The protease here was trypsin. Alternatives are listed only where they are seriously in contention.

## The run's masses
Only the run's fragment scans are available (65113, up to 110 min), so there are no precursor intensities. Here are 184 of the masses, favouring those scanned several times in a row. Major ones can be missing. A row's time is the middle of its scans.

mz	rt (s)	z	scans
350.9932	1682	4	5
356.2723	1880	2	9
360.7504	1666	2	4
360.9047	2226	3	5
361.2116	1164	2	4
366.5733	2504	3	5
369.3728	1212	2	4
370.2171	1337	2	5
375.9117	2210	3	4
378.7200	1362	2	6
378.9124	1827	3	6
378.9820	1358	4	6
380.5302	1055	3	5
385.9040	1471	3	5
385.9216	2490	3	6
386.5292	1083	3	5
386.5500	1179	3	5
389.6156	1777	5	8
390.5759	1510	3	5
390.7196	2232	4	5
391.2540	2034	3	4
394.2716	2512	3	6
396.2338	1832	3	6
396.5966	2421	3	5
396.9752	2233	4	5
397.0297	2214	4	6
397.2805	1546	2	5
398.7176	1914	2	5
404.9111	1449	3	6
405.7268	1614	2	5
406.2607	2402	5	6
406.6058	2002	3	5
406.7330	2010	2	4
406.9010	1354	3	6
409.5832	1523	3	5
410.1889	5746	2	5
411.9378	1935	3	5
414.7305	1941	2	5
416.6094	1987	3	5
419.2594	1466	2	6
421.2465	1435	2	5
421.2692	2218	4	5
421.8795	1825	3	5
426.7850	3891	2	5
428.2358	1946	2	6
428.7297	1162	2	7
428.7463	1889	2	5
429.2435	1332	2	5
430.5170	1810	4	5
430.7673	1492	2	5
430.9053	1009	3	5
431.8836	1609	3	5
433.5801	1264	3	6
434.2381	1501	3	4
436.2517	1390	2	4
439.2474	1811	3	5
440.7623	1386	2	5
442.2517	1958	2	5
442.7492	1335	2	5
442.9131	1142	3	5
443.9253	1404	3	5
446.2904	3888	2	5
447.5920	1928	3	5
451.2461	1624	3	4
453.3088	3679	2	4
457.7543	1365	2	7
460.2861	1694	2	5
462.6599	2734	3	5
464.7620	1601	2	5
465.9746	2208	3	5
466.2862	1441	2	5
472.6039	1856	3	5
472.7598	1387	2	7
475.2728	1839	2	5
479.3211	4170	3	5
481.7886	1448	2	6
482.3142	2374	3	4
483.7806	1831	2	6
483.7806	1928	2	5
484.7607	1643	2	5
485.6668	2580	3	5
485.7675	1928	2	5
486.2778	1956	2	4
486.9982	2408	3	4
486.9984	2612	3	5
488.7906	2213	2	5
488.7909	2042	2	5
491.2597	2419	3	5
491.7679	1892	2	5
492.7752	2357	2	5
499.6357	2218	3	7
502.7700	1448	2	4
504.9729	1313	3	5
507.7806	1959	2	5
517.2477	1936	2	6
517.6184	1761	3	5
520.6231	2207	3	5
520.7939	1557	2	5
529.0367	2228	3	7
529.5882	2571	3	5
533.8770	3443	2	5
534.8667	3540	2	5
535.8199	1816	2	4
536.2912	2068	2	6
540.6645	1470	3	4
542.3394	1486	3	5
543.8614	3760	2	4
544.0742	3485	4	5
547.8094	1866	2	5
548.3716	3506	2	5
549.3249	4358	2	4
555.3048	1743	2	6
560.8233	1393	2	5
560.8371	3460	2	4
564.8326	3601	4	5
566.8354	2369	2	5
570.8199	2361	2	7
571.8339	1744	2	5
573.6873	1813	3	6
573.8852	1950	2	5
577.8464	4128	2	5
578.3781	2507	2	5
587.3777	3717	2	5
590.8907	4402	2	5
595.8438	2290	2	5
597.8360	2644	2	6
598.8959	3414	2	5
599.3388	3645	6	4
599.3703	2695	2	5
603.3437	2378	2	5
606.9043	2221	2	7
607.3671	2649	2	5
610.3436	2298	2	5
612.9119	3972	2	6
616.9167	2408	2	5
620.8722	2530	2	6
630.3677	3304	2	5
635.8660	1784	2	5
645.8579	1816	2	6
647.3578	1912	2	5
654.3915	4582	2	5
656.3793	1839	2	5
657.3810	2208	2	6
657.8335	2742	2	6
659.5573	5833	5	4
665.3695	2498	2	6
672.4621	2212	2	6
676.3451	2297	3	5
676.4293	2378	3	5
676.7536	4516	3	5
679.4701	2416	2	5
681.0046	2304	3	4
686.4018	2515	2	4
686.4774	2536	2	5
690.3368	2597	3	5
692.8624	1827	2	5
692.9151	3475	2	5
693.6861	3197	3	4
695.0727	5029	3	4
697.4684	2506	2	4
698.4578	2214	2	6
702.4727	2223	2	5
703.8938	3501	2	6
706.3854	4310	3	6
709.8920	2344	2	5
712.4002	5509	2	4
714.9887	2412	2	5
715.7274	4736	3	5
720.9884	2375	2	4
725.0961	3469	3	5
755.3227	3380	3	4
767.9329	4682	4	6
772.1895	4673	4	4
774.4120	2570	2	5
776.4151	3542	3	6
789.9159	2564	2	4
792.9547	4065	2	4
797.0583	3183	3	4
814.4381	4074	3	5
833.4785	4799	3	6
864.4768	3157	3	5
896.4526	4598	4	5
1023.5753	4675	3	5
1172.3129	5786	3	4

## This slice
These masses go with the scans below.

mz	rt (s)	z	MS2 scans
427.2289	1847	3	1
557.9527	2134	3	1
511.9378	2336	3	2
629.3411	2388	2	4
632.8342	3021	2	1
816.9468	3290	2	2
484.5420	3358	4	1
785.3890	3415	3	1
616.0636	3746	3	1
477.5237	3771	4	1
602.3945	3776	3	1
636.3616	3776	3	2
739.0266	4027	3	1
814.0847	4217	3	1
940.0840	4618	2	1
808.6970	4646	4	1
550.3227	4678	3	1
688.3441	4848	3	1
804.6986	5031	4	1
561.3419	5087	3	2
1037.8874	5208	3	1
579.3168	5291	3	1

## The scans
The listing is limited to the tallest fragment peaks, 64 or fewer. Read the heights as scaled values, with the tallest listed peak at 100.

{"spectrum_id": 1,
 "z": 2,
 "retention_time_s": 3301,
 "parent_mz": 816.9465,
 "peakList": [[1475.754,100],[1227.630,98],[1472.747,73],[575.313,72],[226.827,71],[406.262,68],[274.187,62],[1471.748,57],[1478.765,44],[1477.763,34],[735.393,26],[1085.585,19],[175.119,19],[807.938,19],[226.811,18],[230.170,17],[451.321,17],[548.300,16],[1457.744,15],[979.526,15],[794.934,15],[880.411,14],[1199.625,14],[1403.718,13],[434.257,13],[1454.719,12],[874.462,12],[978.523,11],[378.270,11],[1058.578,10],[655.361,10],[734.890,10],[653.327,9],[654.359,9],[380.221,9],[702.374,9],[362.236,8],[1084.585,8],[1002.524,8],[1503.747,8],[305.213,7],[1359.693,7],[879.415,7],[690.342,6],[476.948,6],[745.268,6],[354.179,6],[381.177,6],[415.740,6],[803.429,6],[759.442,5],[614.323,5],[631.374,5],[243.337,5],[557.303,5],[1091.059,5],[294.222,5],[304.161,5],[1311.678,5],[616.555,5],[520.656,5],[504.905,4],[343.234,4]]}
Peak identities: {"175.119": "y1 +R", "304.161": "y2 +E", "575.313": "y5 +TAV", "690.342": "y6 +D", "803.429": "y7 +L", "874.462": "y8 +A", "1002.524": "y9 +Q", "1227.630": "y11 +PQ", "614.323": "y11²⁺", "406.262": "b1 +[TMTpro]-T", "631.374": "b3 +PQ", "759.442": "b4 +Q", "1058.578": "b7 +ALD", "557.303": "y5-H2O", "378.270": "a1", "807.938": "precursor-H2O²⁺", "354.179": "int PQQ", "653.327": "int PQQALD", "305.213": "tag ion"}
Best hit: [TMTpro]-TPQQALDTAVER
Confidence: 99%
Likely also present: [TMTpro]-ENPGIYPPADVR, charge 2, m/z 816.44; its peaks: y2 274.187, b2 548.300, y6 654.359, b4 702.374, b6 978.523, y10 1084.585

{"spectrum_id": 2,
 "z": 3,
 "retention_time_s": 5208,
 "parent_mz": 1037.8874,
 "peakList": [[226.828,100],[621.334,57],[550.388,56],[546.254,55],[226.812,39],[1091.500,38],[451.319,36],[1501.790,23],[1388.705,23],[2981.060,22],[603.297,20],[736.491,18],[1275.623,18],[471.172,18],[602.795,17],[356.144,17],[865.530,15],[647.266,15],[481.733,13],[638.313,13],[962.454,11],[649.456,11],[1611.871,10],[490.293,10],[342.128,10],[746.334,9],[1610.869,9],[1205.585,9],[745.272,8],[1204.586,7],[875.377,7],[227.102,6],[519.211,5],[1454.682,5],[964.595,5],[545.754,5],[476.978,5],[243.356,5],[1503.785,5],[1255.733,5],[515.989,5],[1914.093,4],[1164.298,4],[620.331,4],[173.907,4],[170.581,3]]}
Peak identities: {"451.319": "y1 +K[TMTpro]", "550.388": "y2 +V", "649.456": "y3 +V", "736.491": "y4 +S", "865.530": "y5 +E", "964.595": "y6 +V", "1255.733": "y8 +YQ", "1610.869": "y11 +PEE", "490.293": "b2 +[TMTpro]-GQ", "621.334": "b3 +M", "962.454": "b6 +PED", "1091.500": "b7 +E", "1204.586": "b8 +I", "1275.623": "b9 +A", "1388.705": "b10 +L", "1501.790": "b11 +L", "227.102": "int PE", "342.128": "int PED", "356.144": "int PEE", "471.172": "int PEDE", "519.211": "int PEEY", "647.266": "int PEEYQ", "746.334": "int PEEYQV", "1205.585": "b8 iso1", "1611.871": "y11 iso1"}
Best hit: [TMTpro]-GQMPEDEIALLPEEYQVESVVK[TMTpro]
Confidence: 99%

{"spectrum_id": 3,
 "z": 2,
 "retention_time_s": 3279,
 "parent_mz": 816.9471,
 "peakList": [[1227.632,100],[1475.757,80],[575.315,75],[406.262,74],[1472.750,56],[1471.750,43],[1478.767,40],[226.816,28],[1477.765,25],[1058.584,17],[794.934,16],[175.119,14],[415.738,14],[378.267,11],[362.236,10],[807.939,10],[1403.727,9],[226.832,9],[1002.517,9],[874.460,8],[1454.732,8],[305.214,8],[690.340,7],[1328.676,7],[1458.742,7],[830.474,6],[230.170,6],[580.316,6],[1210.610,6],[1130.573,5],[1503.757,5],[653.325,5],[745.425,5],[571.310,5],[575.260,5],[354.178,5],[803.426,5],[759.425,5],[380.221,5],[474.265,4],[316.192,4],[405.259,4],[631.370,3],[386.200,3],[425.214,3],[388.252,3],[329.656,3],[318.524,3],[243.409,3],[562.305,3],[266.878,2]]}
The same precursor as scan 1 and at about the same time. Shared peaks include scan 1's b7, y1, y5, y6, y7, y8, y9 and y11.
Peak identities: {"175.119": "y1 +R", "474.265": "y4 +AVE", "575.315": "y5 +T", "690.340": "y6 +D", "803.426": "y7 +L", "874.460": "y8 +A", "1002.517": "y9 +Q", "1130.573": "y10 +Q", "1227.632": "y11 +P", "406.262": "b1 +[TMTpro]-T", "631.370": "b3 +PQ", "759.425": "b4 +Q", "830.474": "b5 +A", "1058.584": "b7 +LD", "386.200": "y3-NH3", "1210.610": "y11-NH3", "378.267": "a1", "807.939": "precursor-H2O²⁺", "354.178": "int PQQ", "425.214": "int PQQA", "653.325": "int PQQALD", "305.214": "tag ion"}
Best hit: [TMTpro]-TPQQALDTAVER
Confidence: 99%

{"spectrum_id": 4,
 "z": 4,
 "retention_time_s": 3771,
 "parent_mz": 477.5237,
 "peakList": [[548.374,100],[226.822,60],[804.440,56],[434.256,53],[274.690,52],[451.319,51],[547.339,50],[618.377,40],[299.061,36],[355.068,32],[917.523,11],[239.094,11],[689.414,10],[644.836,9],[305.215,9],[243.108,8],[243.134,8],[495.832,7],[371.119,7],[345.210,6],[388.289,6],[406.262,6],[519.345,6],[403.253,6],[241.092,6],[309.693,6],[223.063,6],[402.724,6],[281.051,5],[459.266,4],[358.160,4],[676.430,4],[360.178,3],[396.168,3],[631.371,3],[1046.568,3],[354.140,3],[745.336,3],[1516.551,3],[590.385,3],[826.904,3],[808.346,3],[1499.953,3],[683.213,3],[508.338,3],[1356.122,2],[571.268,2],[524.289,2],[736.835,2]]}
Peak identities: {"451.319": "y1 +K[TMTpro]", "548.374": "y2 +P", "274.690": "y2²⁺", "676.430": "y4 +GA", "434.256": "b1 +[TMTpro]-E", "547.339": "b2 +I", "618.377": "b3 +A", "689.414": "b4 +A", "804.440": "b5 +D", "917.523": "b6 +L", "1046.568": "b7 +E", "406.262": "a1", "519.345": "a2", "590.385": "a3", "243.108": "int ANG", "243.134": "int LE", "358.160": "int DLE", "305.215": "tag ion"}
Best hit: [TMTpro]-EIAADLEANGAPK[TMTpro]
Confidence: 99%

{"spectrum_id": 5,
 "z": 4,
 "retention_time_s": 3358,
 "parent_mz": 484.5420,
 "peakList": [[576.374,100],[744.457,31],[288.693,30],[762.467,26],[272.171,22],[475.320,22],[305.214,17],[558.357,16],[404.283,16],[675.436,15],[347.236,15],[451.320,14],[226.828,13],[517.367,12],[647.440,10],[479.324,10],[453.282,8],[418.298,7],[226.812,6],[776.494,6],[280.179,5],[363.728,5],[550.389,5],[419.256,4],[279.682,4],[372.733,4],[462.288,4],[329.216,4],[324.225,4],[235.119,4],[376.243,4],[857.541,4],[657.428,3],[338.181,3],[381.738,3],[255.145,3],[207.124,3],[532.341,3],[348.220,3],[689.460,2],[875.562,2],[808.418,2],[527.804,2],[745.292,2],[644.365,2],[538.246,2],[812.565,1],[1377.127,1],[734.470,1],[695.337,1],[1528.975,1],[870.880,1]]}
Peak identities: {"451.320": "y1 +K[TMTpro]", "550.389": "y2 +V", "647.440": "y3 +P", "324.225": "y3²⁺", "418.298": "b1 +[TMTpro]-L", "517.367": "b2 +V", "376.243": "b4²⁺ +PH", "462.288": "b6²⁺ +AT", "527.804": "b7²⁺ +M", "453.282": "b6-H2O²⁺", "305.214": "tag ion"}
Best hit: [TMTpro]-LVPHATMPHPVK[TMTpro]
Confidence: 90%

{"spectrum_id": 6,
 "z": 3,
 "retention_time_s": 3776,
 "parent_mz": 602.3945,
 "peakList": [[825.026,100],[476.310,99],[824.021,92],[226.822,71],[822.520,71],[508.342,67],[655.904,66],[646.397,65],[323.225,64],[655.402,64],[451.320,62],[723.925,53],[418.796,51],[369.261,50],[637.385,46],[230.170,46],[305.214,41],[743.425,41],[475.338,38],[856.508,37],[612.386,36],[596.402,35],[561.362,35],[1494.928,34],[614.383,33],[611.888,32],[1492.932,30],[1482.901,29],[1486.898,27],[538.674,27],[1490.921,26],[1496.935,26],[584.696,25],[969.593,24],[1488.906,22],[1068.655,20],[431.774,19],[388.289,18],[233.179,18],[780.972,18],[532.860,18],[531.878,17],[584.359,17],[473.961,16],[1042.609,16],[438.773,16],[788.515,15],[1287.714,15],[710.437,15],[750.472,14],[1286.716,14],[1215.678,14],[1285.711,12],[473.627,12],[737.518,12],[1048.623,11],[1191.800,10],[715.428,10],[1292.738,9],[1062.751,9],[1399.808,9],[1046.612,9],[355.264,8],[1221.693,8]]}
Peak identities: {"451.320": "y1 +K[TMTpro]", "614.383": "y2 +Y", "743.425": "y3 +E", "856.508": "y4 +I", "969.593": "y5 +I", "1068.655": "y6 +V", "737.518": "b1 +[TMTpro]-K[TMTpro]", "369.261": "b1²⁺", "418.796": "b2²⁺ +V", "475.338": "b3²⁺ +I", "1062.751": "b4 +I", "531.878": "b4²⁺", "1191.800": "b5 +E", "596.402": "b5²⁺", "305.214": "tag ion"}
Best hit: [TMTpro]-K[TMTpro]VIIEYK[TMTpro]
Confidence: 99%

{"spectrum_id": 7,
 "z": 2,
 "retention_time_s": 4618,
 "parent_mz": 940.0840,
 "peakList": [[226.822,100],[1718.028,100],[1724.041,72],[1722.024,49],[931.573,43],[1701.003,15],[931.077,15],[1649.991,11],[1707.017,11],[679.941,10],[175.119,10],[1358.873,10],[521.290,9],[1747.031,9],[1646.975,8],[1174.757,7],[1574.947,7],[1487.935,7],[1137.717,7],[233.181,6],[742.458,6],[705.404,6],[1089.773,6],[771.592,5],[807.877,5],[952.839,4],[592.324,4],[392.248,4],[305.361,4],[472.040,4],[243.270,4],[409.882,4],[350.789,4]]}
Peak identities: {"175.119": "y1 +R", "742.458": "y6", "1174.757": "y7 +K[TMTpro]", "1358.873": "y9 +AL", "679.941": "y9²⁺", "1487.935": "y10 +E", "392.248": "b1 +[TMTpro]-S", "521.290": "b2 +E", "592.324": "b3 +A", "705.404": "b4 +L", "1137.717": "b5 +K[TMTpro]", "1574.947": "b9-NH3", "931.077": "precursor-H2O²⁺", "931.573": "precursor-NH3²⁺"}
Best hit: [TMTpro]-SEALK[TMTpro]ILNNIR
Confidence: 99%

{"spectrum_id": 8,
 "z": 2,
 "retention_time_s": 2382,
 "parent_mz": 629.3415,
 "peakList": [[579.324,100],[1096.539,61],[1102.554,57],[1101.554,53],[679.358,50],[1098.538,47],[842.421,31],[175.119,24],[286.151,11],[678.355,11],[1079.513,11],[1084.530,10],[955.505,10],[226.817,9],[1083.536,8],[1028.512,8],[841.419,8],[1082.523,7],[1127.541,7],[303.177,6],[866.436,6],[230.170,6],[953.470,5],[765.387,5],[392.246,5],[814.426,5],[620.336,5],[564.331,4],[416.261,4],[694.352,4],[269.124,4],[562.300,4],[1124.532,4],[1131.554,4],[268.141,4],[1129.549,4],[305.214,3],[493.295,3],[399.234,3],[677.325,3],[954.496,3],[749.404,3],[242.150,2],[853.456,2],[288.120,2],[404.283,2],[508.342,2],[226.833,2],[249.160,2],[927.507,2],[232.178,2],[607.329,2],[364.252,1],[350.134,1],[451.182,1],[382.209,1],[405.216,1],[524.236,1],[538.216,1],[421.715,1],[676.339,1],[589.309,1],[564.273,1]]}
Peak identities: {"175.119": "y1 +R", "303.177": "y2 +Q", "416.261": "y3 +I", "579.324": "y4 +Y", "694.352": "y5 +D", "765.387": "y6 +A", "866.436": "y7 +T", "392.246": "b1 +[TMTpro]-S", "493.295": "b2 +T", "564.331": "b3 +A", "679.358": "b4 +D", "842.421": "b5 +Y", "955.505": "b6 +I", "286.151": "y2-NH3", "399.234": "y3-NH3", "562.300": "y4-NH3", "676.339": "y5-H2O", "677.325": "y5-NH3", "364.252": "a1", "814.426": "a5", "927.507": "a6", "620.336": "precursor-H2O²⁺", "242.150": "int IQ", "288.120": "int TAD", "350.134": "int ADY", "405.216": "int YIQ", "451.182": "int TADY", "305.214": "tag ion"}
Best hit: [TMTpro]-STADYIQR
Confidence: 99%

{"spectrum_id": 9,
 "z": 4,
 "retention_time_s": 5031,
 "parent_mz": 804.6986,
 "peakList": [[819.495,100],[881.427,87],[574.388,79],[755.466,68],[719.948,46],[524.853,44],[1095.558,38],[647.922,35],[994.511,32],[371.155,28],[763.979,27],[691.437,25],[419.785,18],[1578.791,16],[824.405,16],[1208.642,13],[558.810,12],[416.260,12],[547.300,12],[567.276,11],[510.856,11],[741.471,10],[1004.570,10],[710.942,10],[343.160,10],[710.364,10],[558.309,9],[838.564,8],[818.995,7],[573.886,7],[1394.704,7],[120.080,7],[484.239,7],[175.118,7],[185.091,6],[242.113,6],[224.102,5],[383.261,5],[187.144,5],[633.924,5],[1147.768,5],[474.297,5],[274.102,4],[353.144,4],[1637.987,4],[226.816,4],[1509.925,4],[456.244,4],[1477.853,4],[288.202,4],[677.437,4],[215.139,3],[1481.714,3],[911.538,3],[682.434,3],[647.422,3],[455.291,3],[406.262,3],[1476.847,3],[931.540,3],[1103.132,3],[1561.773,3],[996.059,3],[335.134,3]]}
Peak identities: {"175.118": "y1 +R", "288.202": "y2 +L", "416.260": "y4 +GA", "547.300": "y5 +M", "710.364": "y6 +Y", "824.405": "y7 +N", "881.427": "y8 +G", "994.511": "y9 +I", "1095.558": "y10 +T", "1208.642": "y11 +L", "1394.704": "y13 +GE", "1578.791": "y15 +PS", "406.262": "b1 +[TMTpro]-T", "838.564": "b2 +K[TMTpro]", "419.785": "b2²⁺", "524.853": "b4²⁺ +PI", "1147.768": "b5 +V", "574.388": "b5²⁺", "647.922": "b6²⁺ +F", "691.437": "b7²⁺ +S", "719.948": "b8²⁺ +G", "1509.925": "b9 +A", "755.466": "b9²⁺", "1637.987": "b10 +Q", "819.495": "b10²⁺", "911.538": "b12²⁺ +PS", "1004.570": "b14²⁺ +GE", "1561.773": "y15-NH3", "682.434": "b7-H2O²⁺", "710.942": "b8-H2O²⁺", "931.540": "b13-NH3²⁺", "996.059": "b14-NH3²⁺", "1103.132": "b16-NH3²⁺", "185.091": "int PS", "187.144": "int LT-CO", "215.139": "int LT", "224.102": "int PSG-H2O", "242.113": "int PSG", "274.102": "int SGE", "335.134": "int GNY", "371.155": "int PSGE", "484.239": "int PSGEL", "120.080": "imm(F)"}
Best hit: [TMTpro]-TK[TMTpro]PIVFSGAQPSGELTIGNYMGALR
Confidence: 99%

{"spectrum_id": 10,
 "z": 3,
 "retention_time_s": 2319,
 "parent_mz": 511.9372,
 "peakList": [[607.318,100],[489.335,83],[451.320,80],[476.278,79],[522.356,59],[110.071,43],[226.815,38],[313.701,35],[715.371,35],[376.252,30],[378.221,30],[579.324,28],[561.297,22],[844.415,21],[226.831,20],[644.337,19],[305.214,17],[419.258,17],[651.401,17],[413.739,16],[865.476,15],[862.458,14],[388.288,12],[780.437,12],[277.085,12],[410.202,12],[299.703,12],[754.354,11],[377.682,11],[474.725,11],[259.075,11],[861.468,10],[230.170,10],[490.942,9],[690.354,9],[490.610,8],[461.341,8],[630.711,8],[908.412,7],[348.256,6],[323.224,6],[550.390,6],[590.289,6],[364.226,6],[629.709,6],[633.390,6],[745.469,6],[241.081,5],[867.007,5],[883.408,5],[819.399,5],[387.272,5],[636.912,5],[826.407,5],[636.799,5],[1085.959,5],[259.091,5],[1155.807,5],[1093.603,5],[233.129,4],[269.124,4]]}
Peak identities: {"451.320": "y1 +K[TMTpro]", "522.356": "y2 +A", "651.401": "y3 +E", "780.437": "y4 +E", "419.258": "b1 +[TMTpro]-N", "476.278": "b2 +G", "607.318": "b3 +M", "754.354": "b4 +M[Oxidation]", "633.390": "y3-H2O", "590.289": "b3-NH3", "690.354": "b4-CH4SO", "819.399": "b5-CH4SO", "579.324": "a3", "305.214": "tag ion"}
Best hit: [TMTpro]-NGMM[Oxidation]EEAK[TMTpro]
Confidence: 90%

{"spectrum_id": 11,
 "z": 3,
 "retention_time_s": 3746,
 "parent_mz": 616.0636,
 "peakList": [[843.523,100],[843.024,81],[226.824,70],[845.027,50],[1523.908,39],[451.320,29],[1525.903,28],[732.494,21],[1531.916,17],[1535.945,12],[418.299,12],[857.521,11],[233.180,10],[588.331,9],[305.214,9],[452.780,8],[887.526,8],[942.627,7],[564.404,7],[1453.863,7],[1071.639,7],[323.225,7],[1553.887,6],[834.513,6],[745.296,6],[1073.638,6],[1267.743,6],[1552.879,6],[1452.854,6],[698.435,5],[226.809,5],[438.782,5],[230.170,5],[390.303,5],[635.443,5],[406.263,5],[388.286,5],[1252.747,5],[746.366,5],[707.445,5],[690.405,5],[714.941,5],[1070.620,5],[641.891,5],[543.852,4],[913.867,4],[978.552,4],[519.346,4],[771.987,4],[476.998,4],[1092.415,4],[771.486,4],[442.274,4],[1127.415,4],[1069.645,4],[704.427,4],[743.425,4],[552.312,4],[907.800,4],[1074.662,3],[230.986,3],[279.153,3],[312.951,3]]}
Peak identities: {"451.320": "y1 +K[TMTpro]", "564.404": "y2 +I", "635.443": "y3 +A", "732.494": "y4 +P", "942.627": "y6 +PL", "714.941": "y11²⁺", "418.299": "b1 +[TMTpro]-I", "519.346": "b2 +T", "452.780": "b6²⁺", "641.891": "b10²⁺", "698.435": "b11²⁺ +I", "887.526": "b6-NH3", "390.303": "a1", "305.214": "tag ion"}
Best hit: [TMTpro]-ITGTARPLPAIK[TMTpro]
Confidence: 99%

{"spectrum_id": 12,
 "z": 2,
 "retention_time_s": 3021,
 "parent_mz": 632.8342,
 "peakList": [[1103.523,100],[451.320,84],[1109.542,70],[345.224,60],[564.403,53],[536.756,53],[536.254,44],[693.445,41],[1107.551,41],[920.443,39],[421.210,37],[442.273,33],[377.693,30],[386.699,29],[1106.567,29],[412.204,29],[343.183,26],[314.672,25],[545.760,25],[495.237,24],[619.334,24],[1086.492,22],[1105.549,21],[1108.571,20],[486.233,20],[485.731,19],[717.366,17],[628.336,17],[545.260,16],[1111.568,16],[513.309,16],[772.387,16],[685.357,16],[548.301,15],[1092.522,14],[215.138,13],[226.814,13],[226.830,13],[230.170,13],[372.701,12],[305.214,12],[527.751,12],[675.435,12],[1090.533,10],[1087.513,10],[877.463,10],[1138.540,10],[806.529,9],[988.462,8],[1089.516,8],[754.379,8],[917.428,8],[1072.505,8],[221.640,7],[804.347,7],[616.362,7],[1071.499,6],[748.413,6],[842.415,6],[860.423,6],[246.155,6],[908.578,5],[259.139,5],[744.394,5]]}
Peak identities: {"246.155": "y2 +AR", "345.224": "y3 +V", "717.366": "y6 +AWD", "548.301": "b2 +[TMTpro]-NE", "619.334": "b3 +A", "920.443": "b5 +WD", "1090.533": "b7 +VA", "305.214": "tag ion"}
Best hit: [TMTpro]-NEAWDVAR
Confidence: 90%
Likely also present: [TMTpro]-HADGSSETIELK[TMTpro], charge 3, m/z 632.35; its peaks: y1 451.320, b2 513.309, y2 564.403, b3 628.336, b4 685.357, y3 693.445, b5 772.387, y4 806.529, b7 988.462, b8 1089.516

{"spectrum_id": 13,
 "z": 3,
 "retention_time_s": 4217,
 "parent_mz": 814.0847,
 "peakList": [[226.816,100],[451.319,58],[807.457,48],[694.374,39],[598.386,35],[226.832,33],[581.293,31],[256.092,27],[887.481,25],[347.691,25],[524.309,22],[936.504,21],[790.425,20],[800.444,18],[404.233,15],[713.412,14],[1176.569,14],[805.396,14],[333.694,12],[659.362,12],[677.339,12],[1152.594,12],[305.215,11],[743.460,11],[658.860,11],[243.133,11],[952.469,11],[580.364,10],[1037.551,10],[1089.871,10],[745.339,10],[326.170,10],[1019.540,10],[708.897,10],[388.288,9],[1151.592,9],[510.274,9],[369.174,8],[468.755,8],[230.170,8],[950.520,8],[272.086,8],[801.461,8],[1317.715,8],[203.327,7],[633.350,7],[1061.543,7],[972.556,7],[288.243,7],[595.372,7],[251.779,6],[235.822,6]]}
Peak identities: {"451.319": "y1 +K[TMTpro]", "598.386": "y2 +F", "713.412": "y3 +D", "800.444": "y4 +S", "887.481": "y5 +S", "1061.543": "y7 +SS", "1176.569": "y8 +D", "581.293": "b2 +[TMTpro]-M[Oxidation]E", "694.374": "b3 +I", "807.457": "b4 +L", "936.504": "b5 +E", "1037.551": "b6 +T", "1151.592": "b7 +N", "743.460": "b4-CH4SO", "1019.540": "b6-H2O", "305.215": "tag ion", "1152.594": "b7 iso1"}
Best hit: [TMTpro]-M[Oxidation]EILETNIDSSSSDFK[TMTpro]
Confidence: 99%

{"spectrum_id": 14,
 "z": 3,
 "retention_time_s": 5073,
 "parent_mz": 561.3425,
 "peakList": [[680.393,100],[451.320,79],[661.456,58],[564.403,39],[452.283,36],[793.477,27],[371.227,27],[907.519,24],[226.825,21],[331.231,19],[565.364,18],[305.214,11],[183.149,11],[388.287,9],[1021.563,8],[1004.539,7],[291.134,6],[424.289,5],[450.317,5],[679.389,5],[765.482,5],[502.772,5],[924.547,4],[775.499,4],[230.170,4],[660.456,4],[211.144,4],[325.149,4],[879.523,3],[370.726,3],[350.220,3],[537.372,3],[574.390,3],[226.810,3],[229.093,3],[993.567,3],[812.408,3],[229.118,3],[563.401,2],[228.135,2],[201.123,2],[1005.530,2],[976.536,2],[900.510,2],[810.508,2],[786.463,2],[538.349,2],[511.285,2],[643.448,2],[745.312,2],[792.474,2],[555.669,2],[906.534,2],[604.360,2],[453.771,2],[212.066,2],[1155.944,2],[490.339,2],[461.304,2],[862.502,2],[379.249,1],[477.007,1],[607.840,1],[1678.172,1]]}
Peak identities: {"451.320": "y1 +K[TMTpro]", "564.403": "y2 +L", "661.456": "y3 +P", "331.231": "y3²⁺", "775.499": "y4 +N", "452.283": "b1 +[TMTpro]-F", "565.364": "b2 +L", "680.393": "b3 +D", "793.477": "b4 +L", "907.519": "b5 +N", "1021.563": "b6 +N", "643.448": "y3-H2O", "1004.539": "b6-NH3", "424.289": "a1", "537.372": "a2", "765.482": "a4", "879.523": "a5", "993.567": "a6", "555.669": "precursor-NH3³⁺", "183.149": "int PL-CO", "201.123": "int LD-CO", "211.144": "int PL", "228.135": "int LN", "229.093": "int NN", "229.118": "int LD", "305.214": "tag ion"}
Best hit: [TMTpro]-FLDLNNPLK[TMTpro]
Confidence: 99%

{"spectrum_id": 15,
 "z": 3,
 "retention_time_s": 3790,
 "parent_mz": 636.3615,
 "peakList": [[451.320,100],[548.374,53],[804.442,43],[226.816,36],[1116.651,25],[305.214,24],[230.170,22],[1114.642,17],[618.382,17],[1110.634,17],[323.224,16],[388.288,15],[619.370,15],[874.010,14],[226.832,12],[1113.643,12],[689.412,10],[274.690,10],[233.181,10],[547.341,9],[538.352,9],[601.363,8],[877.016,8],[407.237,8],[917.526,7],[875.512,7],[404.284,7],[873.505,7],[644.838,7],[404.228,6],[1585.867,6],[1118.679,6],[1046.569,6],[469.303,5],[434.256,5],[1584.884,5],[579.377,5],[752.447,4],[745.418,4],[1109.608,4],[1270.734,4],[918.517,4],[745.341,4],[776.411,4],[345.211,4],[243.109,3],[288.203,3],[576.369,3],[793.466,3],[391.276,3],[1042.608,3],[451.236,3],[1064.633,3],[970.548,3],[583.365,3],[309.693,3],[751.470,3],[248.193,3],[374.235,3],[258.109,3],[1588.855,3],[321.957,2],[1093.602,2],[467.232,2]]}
Same neutral mass as scan 4, at another charge and at about the same time. Recurring here: scan 4's b3, b4, b5, b6, b7, y1, y2 and y2²⁺.
Peak identities: {"451.320": "y1 +K[TMTpro]", "548.374": "y2 +P", "274.690": "y2²⁺", "434.256": "b1 +[TMTpro]-E", "547.341": "b2 +I", "618.382": "b3 +A", "689.412": "b4 +A", "804.442": "b5 +D", "917.526": "b6 +L", "1046.569": "b7 +E", "243.109": "int ANG", "258.109": "int AAD", "305.214": "tag ion"}
Best hit: [TMTpro]-EIAADLEANGAPK[TMTpro]
Confidence: 99%

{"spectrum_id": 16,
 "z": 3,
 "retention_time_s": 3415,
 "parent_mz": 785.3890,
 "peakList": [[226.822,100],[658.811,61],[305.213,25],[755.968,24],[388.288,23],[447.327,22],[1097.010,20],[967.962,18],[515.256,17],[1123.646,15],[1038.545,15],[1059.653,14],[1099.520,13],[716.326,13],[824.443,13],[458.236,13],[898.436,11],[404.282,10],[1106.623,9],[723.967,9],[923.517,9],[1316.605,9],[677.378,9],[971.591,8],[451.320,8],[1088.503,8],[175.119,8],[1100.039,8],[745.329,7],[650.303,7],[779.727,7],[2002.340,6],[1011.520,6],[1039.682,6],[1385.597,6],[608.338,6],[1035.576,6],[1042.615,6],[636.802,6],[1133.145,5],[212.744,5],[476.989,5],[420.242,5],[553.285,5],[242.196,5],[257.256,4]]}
Peak identities: {"175.119": "y1 +R", "458.236": "y8²⁺", "515.256": "y9²⁺ +N", "1316.605": "y12 +GTE", "658.811": "y12²⁺", "716.326": "y13²⁺ +D", "967.962": "y18²⁺", "420.242": "b1 +[TMTpro]-D", "677.378": "b4 +LSG", "824.443": "b5 +F", "923.517": "b6 +V", "1038.545": "b7 +D", "898.436": "y8-NH3", "650.303": "y12-NH3²⁺", "305.213": "tag ion"}
Best hit: [TMTpro]-DLSGFVDGTENPAGEETRR
Confidence: 90%

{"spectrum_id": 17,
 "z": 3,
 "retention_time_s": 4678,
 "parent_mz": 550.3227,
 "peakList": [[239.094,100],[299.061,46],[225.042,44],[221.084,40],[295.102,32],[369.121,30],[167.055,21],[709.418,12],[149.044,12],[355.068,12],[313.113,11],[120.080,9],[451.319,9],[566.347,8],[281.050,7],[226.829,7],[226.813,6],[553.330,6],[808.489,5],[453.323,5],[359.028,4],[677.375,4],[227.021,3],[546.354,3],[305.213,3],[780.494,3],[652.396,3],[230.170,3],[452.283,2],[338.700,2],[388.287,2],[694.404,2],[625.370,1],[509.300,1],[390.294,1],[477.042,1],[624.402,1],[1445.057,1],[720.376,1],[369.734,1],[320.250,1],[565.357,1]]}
Peak identities: {"451.319": "y1 +K[TMTpro]", "566.347": "y2 +D", "694.404": "y3 +Q", "452.283": "b1 +[TMTpro]-F", "553.330": "b2 +T", "652.396": "b3 +V", "709.418": "b4 +G", "808.489": "b5 +V", "677.375": "y3-NH3", "338.700": "y3-H2O²⁺", "624.402": "a3", "780.494": "a5", "120.080": "imm(F)", "305.213": "tag ion"}
Best hit: [TMTpro]-FTVGVFQDK[TMTpro]
Confidence: 90%

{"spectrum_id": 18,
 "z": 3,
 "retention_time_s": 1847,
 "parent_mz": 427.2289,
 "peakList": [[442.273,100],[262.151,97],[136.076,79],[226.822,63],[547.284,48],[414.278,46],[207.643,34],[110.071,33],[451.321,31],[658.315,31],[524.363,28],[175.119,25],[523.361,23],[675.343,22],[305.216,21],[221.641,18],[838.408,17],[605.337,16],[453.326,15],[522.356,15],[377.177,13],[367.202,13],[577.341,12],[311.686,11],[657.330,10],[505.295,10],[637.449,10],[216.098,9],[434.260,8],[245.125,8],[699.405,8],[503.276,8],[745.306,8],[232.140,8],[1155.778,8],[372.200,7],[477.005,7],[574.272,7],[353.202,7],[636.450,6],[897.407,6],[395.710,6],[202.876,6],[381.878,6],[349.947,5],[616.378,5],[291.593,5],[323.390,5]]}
Peak identities: {"175.119": "y1 +R", "262.151": "y2 +S", "377.177": "y3 +D", "547.284": "y5 +GI", "675.343": "y6 +Q", "838.408": "y7 +Y", "442.273": "b1 +[TMTpro]-H", "221.641": "b1²⁺", "605.337": "b2 +Y", "367.202": "b3²⁺ +Q", "395.710": "b4²⁺ +G", "245.125": "y2-NH3", "657.330": "y6-H2O", "658.315": "y6-NH3", "414.278": "a1", "577.341": "a2", "110.071": "imm(H)", "136.076": "imm(Y)", "305.216": "tag ion"}
Best hit: [TMTpro]-HYQGIDSR
Confidence: 99%

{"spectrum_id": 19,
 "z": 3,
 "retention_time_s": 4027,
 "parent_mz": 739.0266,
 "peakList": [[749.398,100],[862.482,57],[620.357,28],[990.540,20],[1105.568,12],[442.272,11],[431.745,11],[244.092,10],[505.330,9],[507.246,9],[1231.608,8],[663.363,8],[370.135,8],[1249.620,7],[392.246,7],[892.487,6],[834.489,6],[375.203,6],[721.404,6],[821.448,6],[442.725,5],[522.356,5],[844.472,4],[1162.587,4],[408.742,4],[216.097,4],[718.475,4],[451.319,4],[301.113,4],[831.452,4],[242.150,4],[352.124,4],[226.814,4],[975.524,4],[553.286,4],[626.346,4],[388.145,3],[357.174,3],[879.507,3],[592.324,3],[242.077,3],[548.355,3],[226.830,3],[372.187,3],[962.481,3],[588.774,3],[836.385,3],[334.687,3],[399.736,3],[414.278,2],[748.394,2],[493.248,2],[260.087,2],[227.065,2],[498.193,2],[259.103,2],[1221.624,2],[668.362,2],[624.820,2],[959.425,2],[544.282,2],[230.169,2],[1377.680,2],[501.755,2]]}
Peak identities: {"548.355": "y4", "821.448": "y7 +SAD", "892.487": "y8 +A", "442.272": "b1 +[TMTpro]-H", "668.362": "b3 +PE", "334.687": "b3²⁺", "442.725": "b5²⁺ +TD", "507.246": "b6²⁺ +E", "588.774": "b7²⁺ +Y", "975.524": "y9-CH4SO", "414.278": "a1"}
Best hit: [TMTpro]-HPETDEYM[Oxidation]ASADLFLR
Confidence: 90%

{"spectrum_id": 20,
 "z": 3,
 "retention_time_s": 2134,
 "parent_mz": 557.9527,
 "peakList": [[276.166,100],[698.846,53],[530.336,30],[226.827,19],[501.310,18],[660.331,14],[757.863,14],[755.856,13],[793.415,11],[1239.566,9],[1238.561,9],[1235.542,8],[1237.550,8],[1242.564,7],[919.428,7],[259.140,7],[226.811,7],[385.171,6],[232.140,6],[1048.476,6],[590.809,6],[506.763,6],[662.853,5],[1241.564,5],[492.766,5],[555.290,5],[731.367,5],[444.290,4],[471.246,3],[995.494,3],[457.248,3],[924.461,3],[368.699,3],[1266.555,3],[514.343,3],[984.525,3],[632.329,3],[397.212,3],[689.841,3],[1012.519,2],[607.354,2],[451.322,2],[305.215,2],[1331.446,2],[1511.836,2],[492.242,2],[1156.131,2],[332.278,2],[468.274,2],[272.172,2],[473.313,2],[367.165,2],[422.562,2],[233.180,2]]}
Peak identities: {"276.166": "y2 +TR", "492.242": "y4 +TD", "660.331": "y6 +PA", "731.367": "y7 +A", "919.428": "y9 +GM", "1048.476": "y10 +E", "468.274": "b1 +[TMTpro]-Y", "471.246": "b5²⁺", "1012.519": "b6 +A", "506.763": "b6²⁺", "555.290": "b7²⁺ +P", "590.809": "b8²⁺ +A", "698.846": "b10²⁺ +TD", "259.140": "y2-NH3", "607.354": "b2-NH3", "368.699": "b3-NH3²⁺", "793.415": "b4-NH3", "397.212": "b4-NH3²⁺", "924.461": "b5-NH3", "995.494": "b6-NH3", "632.329": "b9-H2O²⁺", "689.841": "b10-H2O²⁺", "984.525": "a6", "385.171": "int PATD", "305.215": "tag ion"}
Best hit: [TMTpro]-YREGMAPATDTR
Confidence: 99%

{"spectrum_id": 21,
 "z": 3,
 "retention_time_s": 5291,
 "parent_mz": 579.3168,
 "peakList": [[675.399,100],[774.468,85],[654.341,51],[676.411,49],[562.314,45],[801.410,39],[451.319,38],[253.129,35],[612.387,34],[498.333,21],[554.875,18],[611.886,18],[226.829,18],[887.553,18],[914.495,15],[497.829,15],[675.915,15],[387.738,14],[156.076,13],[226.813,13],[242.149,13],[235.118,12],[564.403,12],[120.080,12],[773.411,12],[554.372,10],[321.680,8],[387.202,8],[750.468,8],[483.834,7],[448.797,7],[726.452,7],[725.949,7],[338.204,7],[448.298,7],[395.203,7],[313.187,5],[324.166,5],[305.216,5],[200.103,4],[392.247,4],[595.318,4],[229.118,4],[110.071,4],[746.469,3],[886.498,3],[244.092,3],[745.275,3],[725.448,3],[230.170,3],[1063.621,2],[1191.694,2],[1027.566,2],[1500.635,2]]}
Peak identities: {"156.076": "y1 +H", "253.129": "y2 +P", "324.166": "y3 +A", "395.203": "y4 +A", "595.318": "y6 +TV", "392.247": "b1 +[TMTpro]-S", "654.341": "b3 +FD", "801.410": "b4 +F", "914.495": "b5 +I", "235.118": "y2-H2O", "773.411": "a4", "886.498": "a5", "242.149": "int VAA", "110.071": "imm(H)", "120.080": "imm(F)", "305.216": "tag ion"}
Best hit: [TMTpro]-SFDFILNTVAAPH
Confidence: 99%

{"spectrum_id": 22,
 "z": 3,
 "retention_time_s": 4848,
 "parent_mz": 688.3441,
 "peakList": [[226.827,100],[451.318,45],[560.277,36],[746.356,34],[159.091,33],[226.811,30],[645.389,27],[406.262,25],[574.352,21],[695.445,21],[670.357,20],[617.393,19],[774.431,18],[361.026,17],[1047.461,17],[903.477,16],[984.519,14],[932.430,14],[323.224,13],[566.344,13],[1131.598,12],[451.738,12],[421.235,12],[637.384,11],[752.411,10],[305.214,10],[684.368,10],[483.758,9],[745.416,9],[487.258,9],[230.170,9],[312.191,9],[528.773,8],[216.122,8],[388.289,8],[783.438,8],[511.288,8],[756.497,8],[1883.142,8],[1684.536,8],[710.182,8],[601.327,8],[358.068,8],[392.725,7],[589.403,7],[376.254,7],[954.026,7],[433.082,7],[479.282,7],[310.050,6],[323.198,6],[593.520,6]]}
Peak identities: {"560.277": "y5", "746.356": "y6 +W", "932.430": "y7 +W", "1047.461": "y8 +D", "406.262": "b1 +[TMTpro]-T", "574.352": "b3 +PA", "645.389": "b4 +A", "774.431": "b5 +E", "903.477": "b6 +E", "1131.598": "b8 +LD", "617.393": "a4", "159.091": "imm(W)", "305.214": "tag ion"}
Best hit: [TMTpro]-TPAAEELDWWAANER
Confidence: 99%

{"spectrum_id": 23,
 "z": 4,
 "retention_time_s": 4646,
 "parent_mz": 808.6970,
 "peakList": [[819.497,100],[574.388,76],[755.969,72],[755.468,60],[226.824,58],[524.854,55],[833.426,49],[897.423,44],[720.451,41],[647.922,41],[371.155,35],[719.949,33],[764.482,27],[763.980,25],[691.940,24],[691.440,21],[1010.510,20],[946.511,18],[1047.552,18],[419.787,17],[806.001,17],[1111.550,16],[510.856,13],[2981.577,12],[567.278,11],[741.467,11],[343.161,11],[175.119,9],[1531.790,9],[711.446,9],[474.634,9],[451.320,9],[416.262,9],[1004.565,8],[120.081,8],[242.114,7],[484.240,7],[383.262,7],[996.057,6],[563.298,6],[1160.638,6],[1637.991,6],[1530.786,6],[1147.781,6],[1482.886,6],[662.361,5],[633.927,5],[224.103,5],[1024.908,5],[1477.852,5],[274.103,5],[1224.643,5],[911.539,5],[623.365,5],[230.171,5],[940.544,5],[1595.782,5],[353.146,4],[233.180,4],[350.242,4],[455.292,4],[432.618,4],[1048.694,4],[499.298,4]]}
Relative to scan 9, the neutral mass is about 15.99 Da heavier. Recurring here: that scan's b8²⁺, b9²⁺, b10, b10²⁺, b12²⁺, b14²⁺, y1 and y4. Shifted by that mass: scan 9's y5 to 563.298, y8 to 897.423, y9 to 1010.510, y10 to 1111.550, y11 to 1224.643.
Peak identities: {"175.119": "y1 +R", "416.262": "y4 +GAL", "563.298": "y5 +M[Oxidation]", "897.423": "y8 +GNY", "1010.510": "y9 +I", "1111.550": "y10 +T", "1224.643": "y11 +L", "419.787": "b2²⁺ +[TMTpro]-TK[TMTpro]", "1048.694": "b4 +PI", "524.854": "b4²⁺", "574.388": "b5²⁺ +V", "647.922": "b6²⁺ +F", "691.440": "b7²⁺ +S", "719.949": "b8²⁺ +G", "755.468": "b9²⁺ +A", "1637.991": "b10 +Q", "819.497": "b10²⁺", "911.539": "b12²⁺ +PS", "1004.565": "b14²⁺ +GE", "499.298": "y5-CH4SO", "662.361": "y6-CH4SO", "833.426": "y8-CH4SO", "946.511": "y9-CH4SO", "1047.552": "y10-CH4SO", "1160.638": "y11-CH4SO", "1530.786": "y15-CH4SO", "996.057": "b14-NH3²⁺", "224.103": "int PSG-H2O", "242.114": "int PSG", "274.103": "int SGE", "371.155": "int PSGE", "484.240": "int PSGEL", "120.081": "imm(F)", "691.940": "b7²⁺ iso1", "720.451": "b8²⁺ iso1", "755.969": "b9²⁺ iso1", "1531.790": "y15-CH4SO iso1"}
Best hit: [TMTpro]-TK[TMTpro]PIVFSGAQPSGELTIGNYM[Oxidation]GALR
Confidence: 99%

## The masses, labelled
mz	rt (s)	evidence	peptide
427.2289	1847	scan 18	[TMTpro]-HYQGIDSR
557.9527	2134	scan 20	[TMTpro]-YREGMAPATDTR
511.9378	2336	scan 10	[TMTpro]-NGMM[Oxidation]EEAK[TMTpro]
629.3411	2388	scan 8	[TMTpro]-STADYIQR
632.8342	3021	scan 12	[TMTpro]-NEAWDVAR
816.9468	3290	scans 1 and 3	[TMTpro]-TPQQALDTAVER
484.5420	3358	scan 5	[TMTpro]-LVPHATMPHPVK[TMTpro]
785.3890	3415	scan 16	[TMTpro]-DLSGFVDGTENPAGEETRR
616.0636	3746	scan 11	[TMTpro]-ITGTARPLPAIK[TMTpro]
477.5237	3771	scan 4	[TMTpro]-EIAADLEANGAPK[TMTpro]
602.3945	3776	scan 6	[TMTpro]-K[TMTpro]VIIEYK[TMTpro]
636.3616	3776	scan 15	[TMTpro]-EIAADLEANGAPK[TMTpro]
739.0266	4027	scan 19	[TMTpro]-HPETDEYM[Oxidation]ASADLFLR
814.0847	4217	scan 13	[TMTpro]-M[Oxidation]EILETNIDSSSSDFK[TMTpro]
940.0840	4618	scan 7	[TMTpro]-SEALK[TMTpro]ILNNIR
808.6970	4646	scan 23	[TMTpro]-TK[TMTpro]PIVFSGAQPSGELTIGNYM[Oxidation]GALR
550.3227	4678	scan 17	[TMTpro]-FTVGVFQDK[TMTpro]
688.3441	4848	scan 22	[TMTpro]-TPAAEELDWWAANER
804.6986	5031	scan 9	[TMTpro]-TK[TMTpro]PIVFSGAQPSGELTIGNYMGALR
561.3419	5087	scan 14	[TMTpro]-FLDLNNPLK[TMTpro]
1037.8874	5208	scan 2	[TMTpro]-GQMPEDEIALLPEEYQVESVVK[TMTpro]
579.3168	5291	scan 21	[TMTpro]-SFDFILNTVAAPH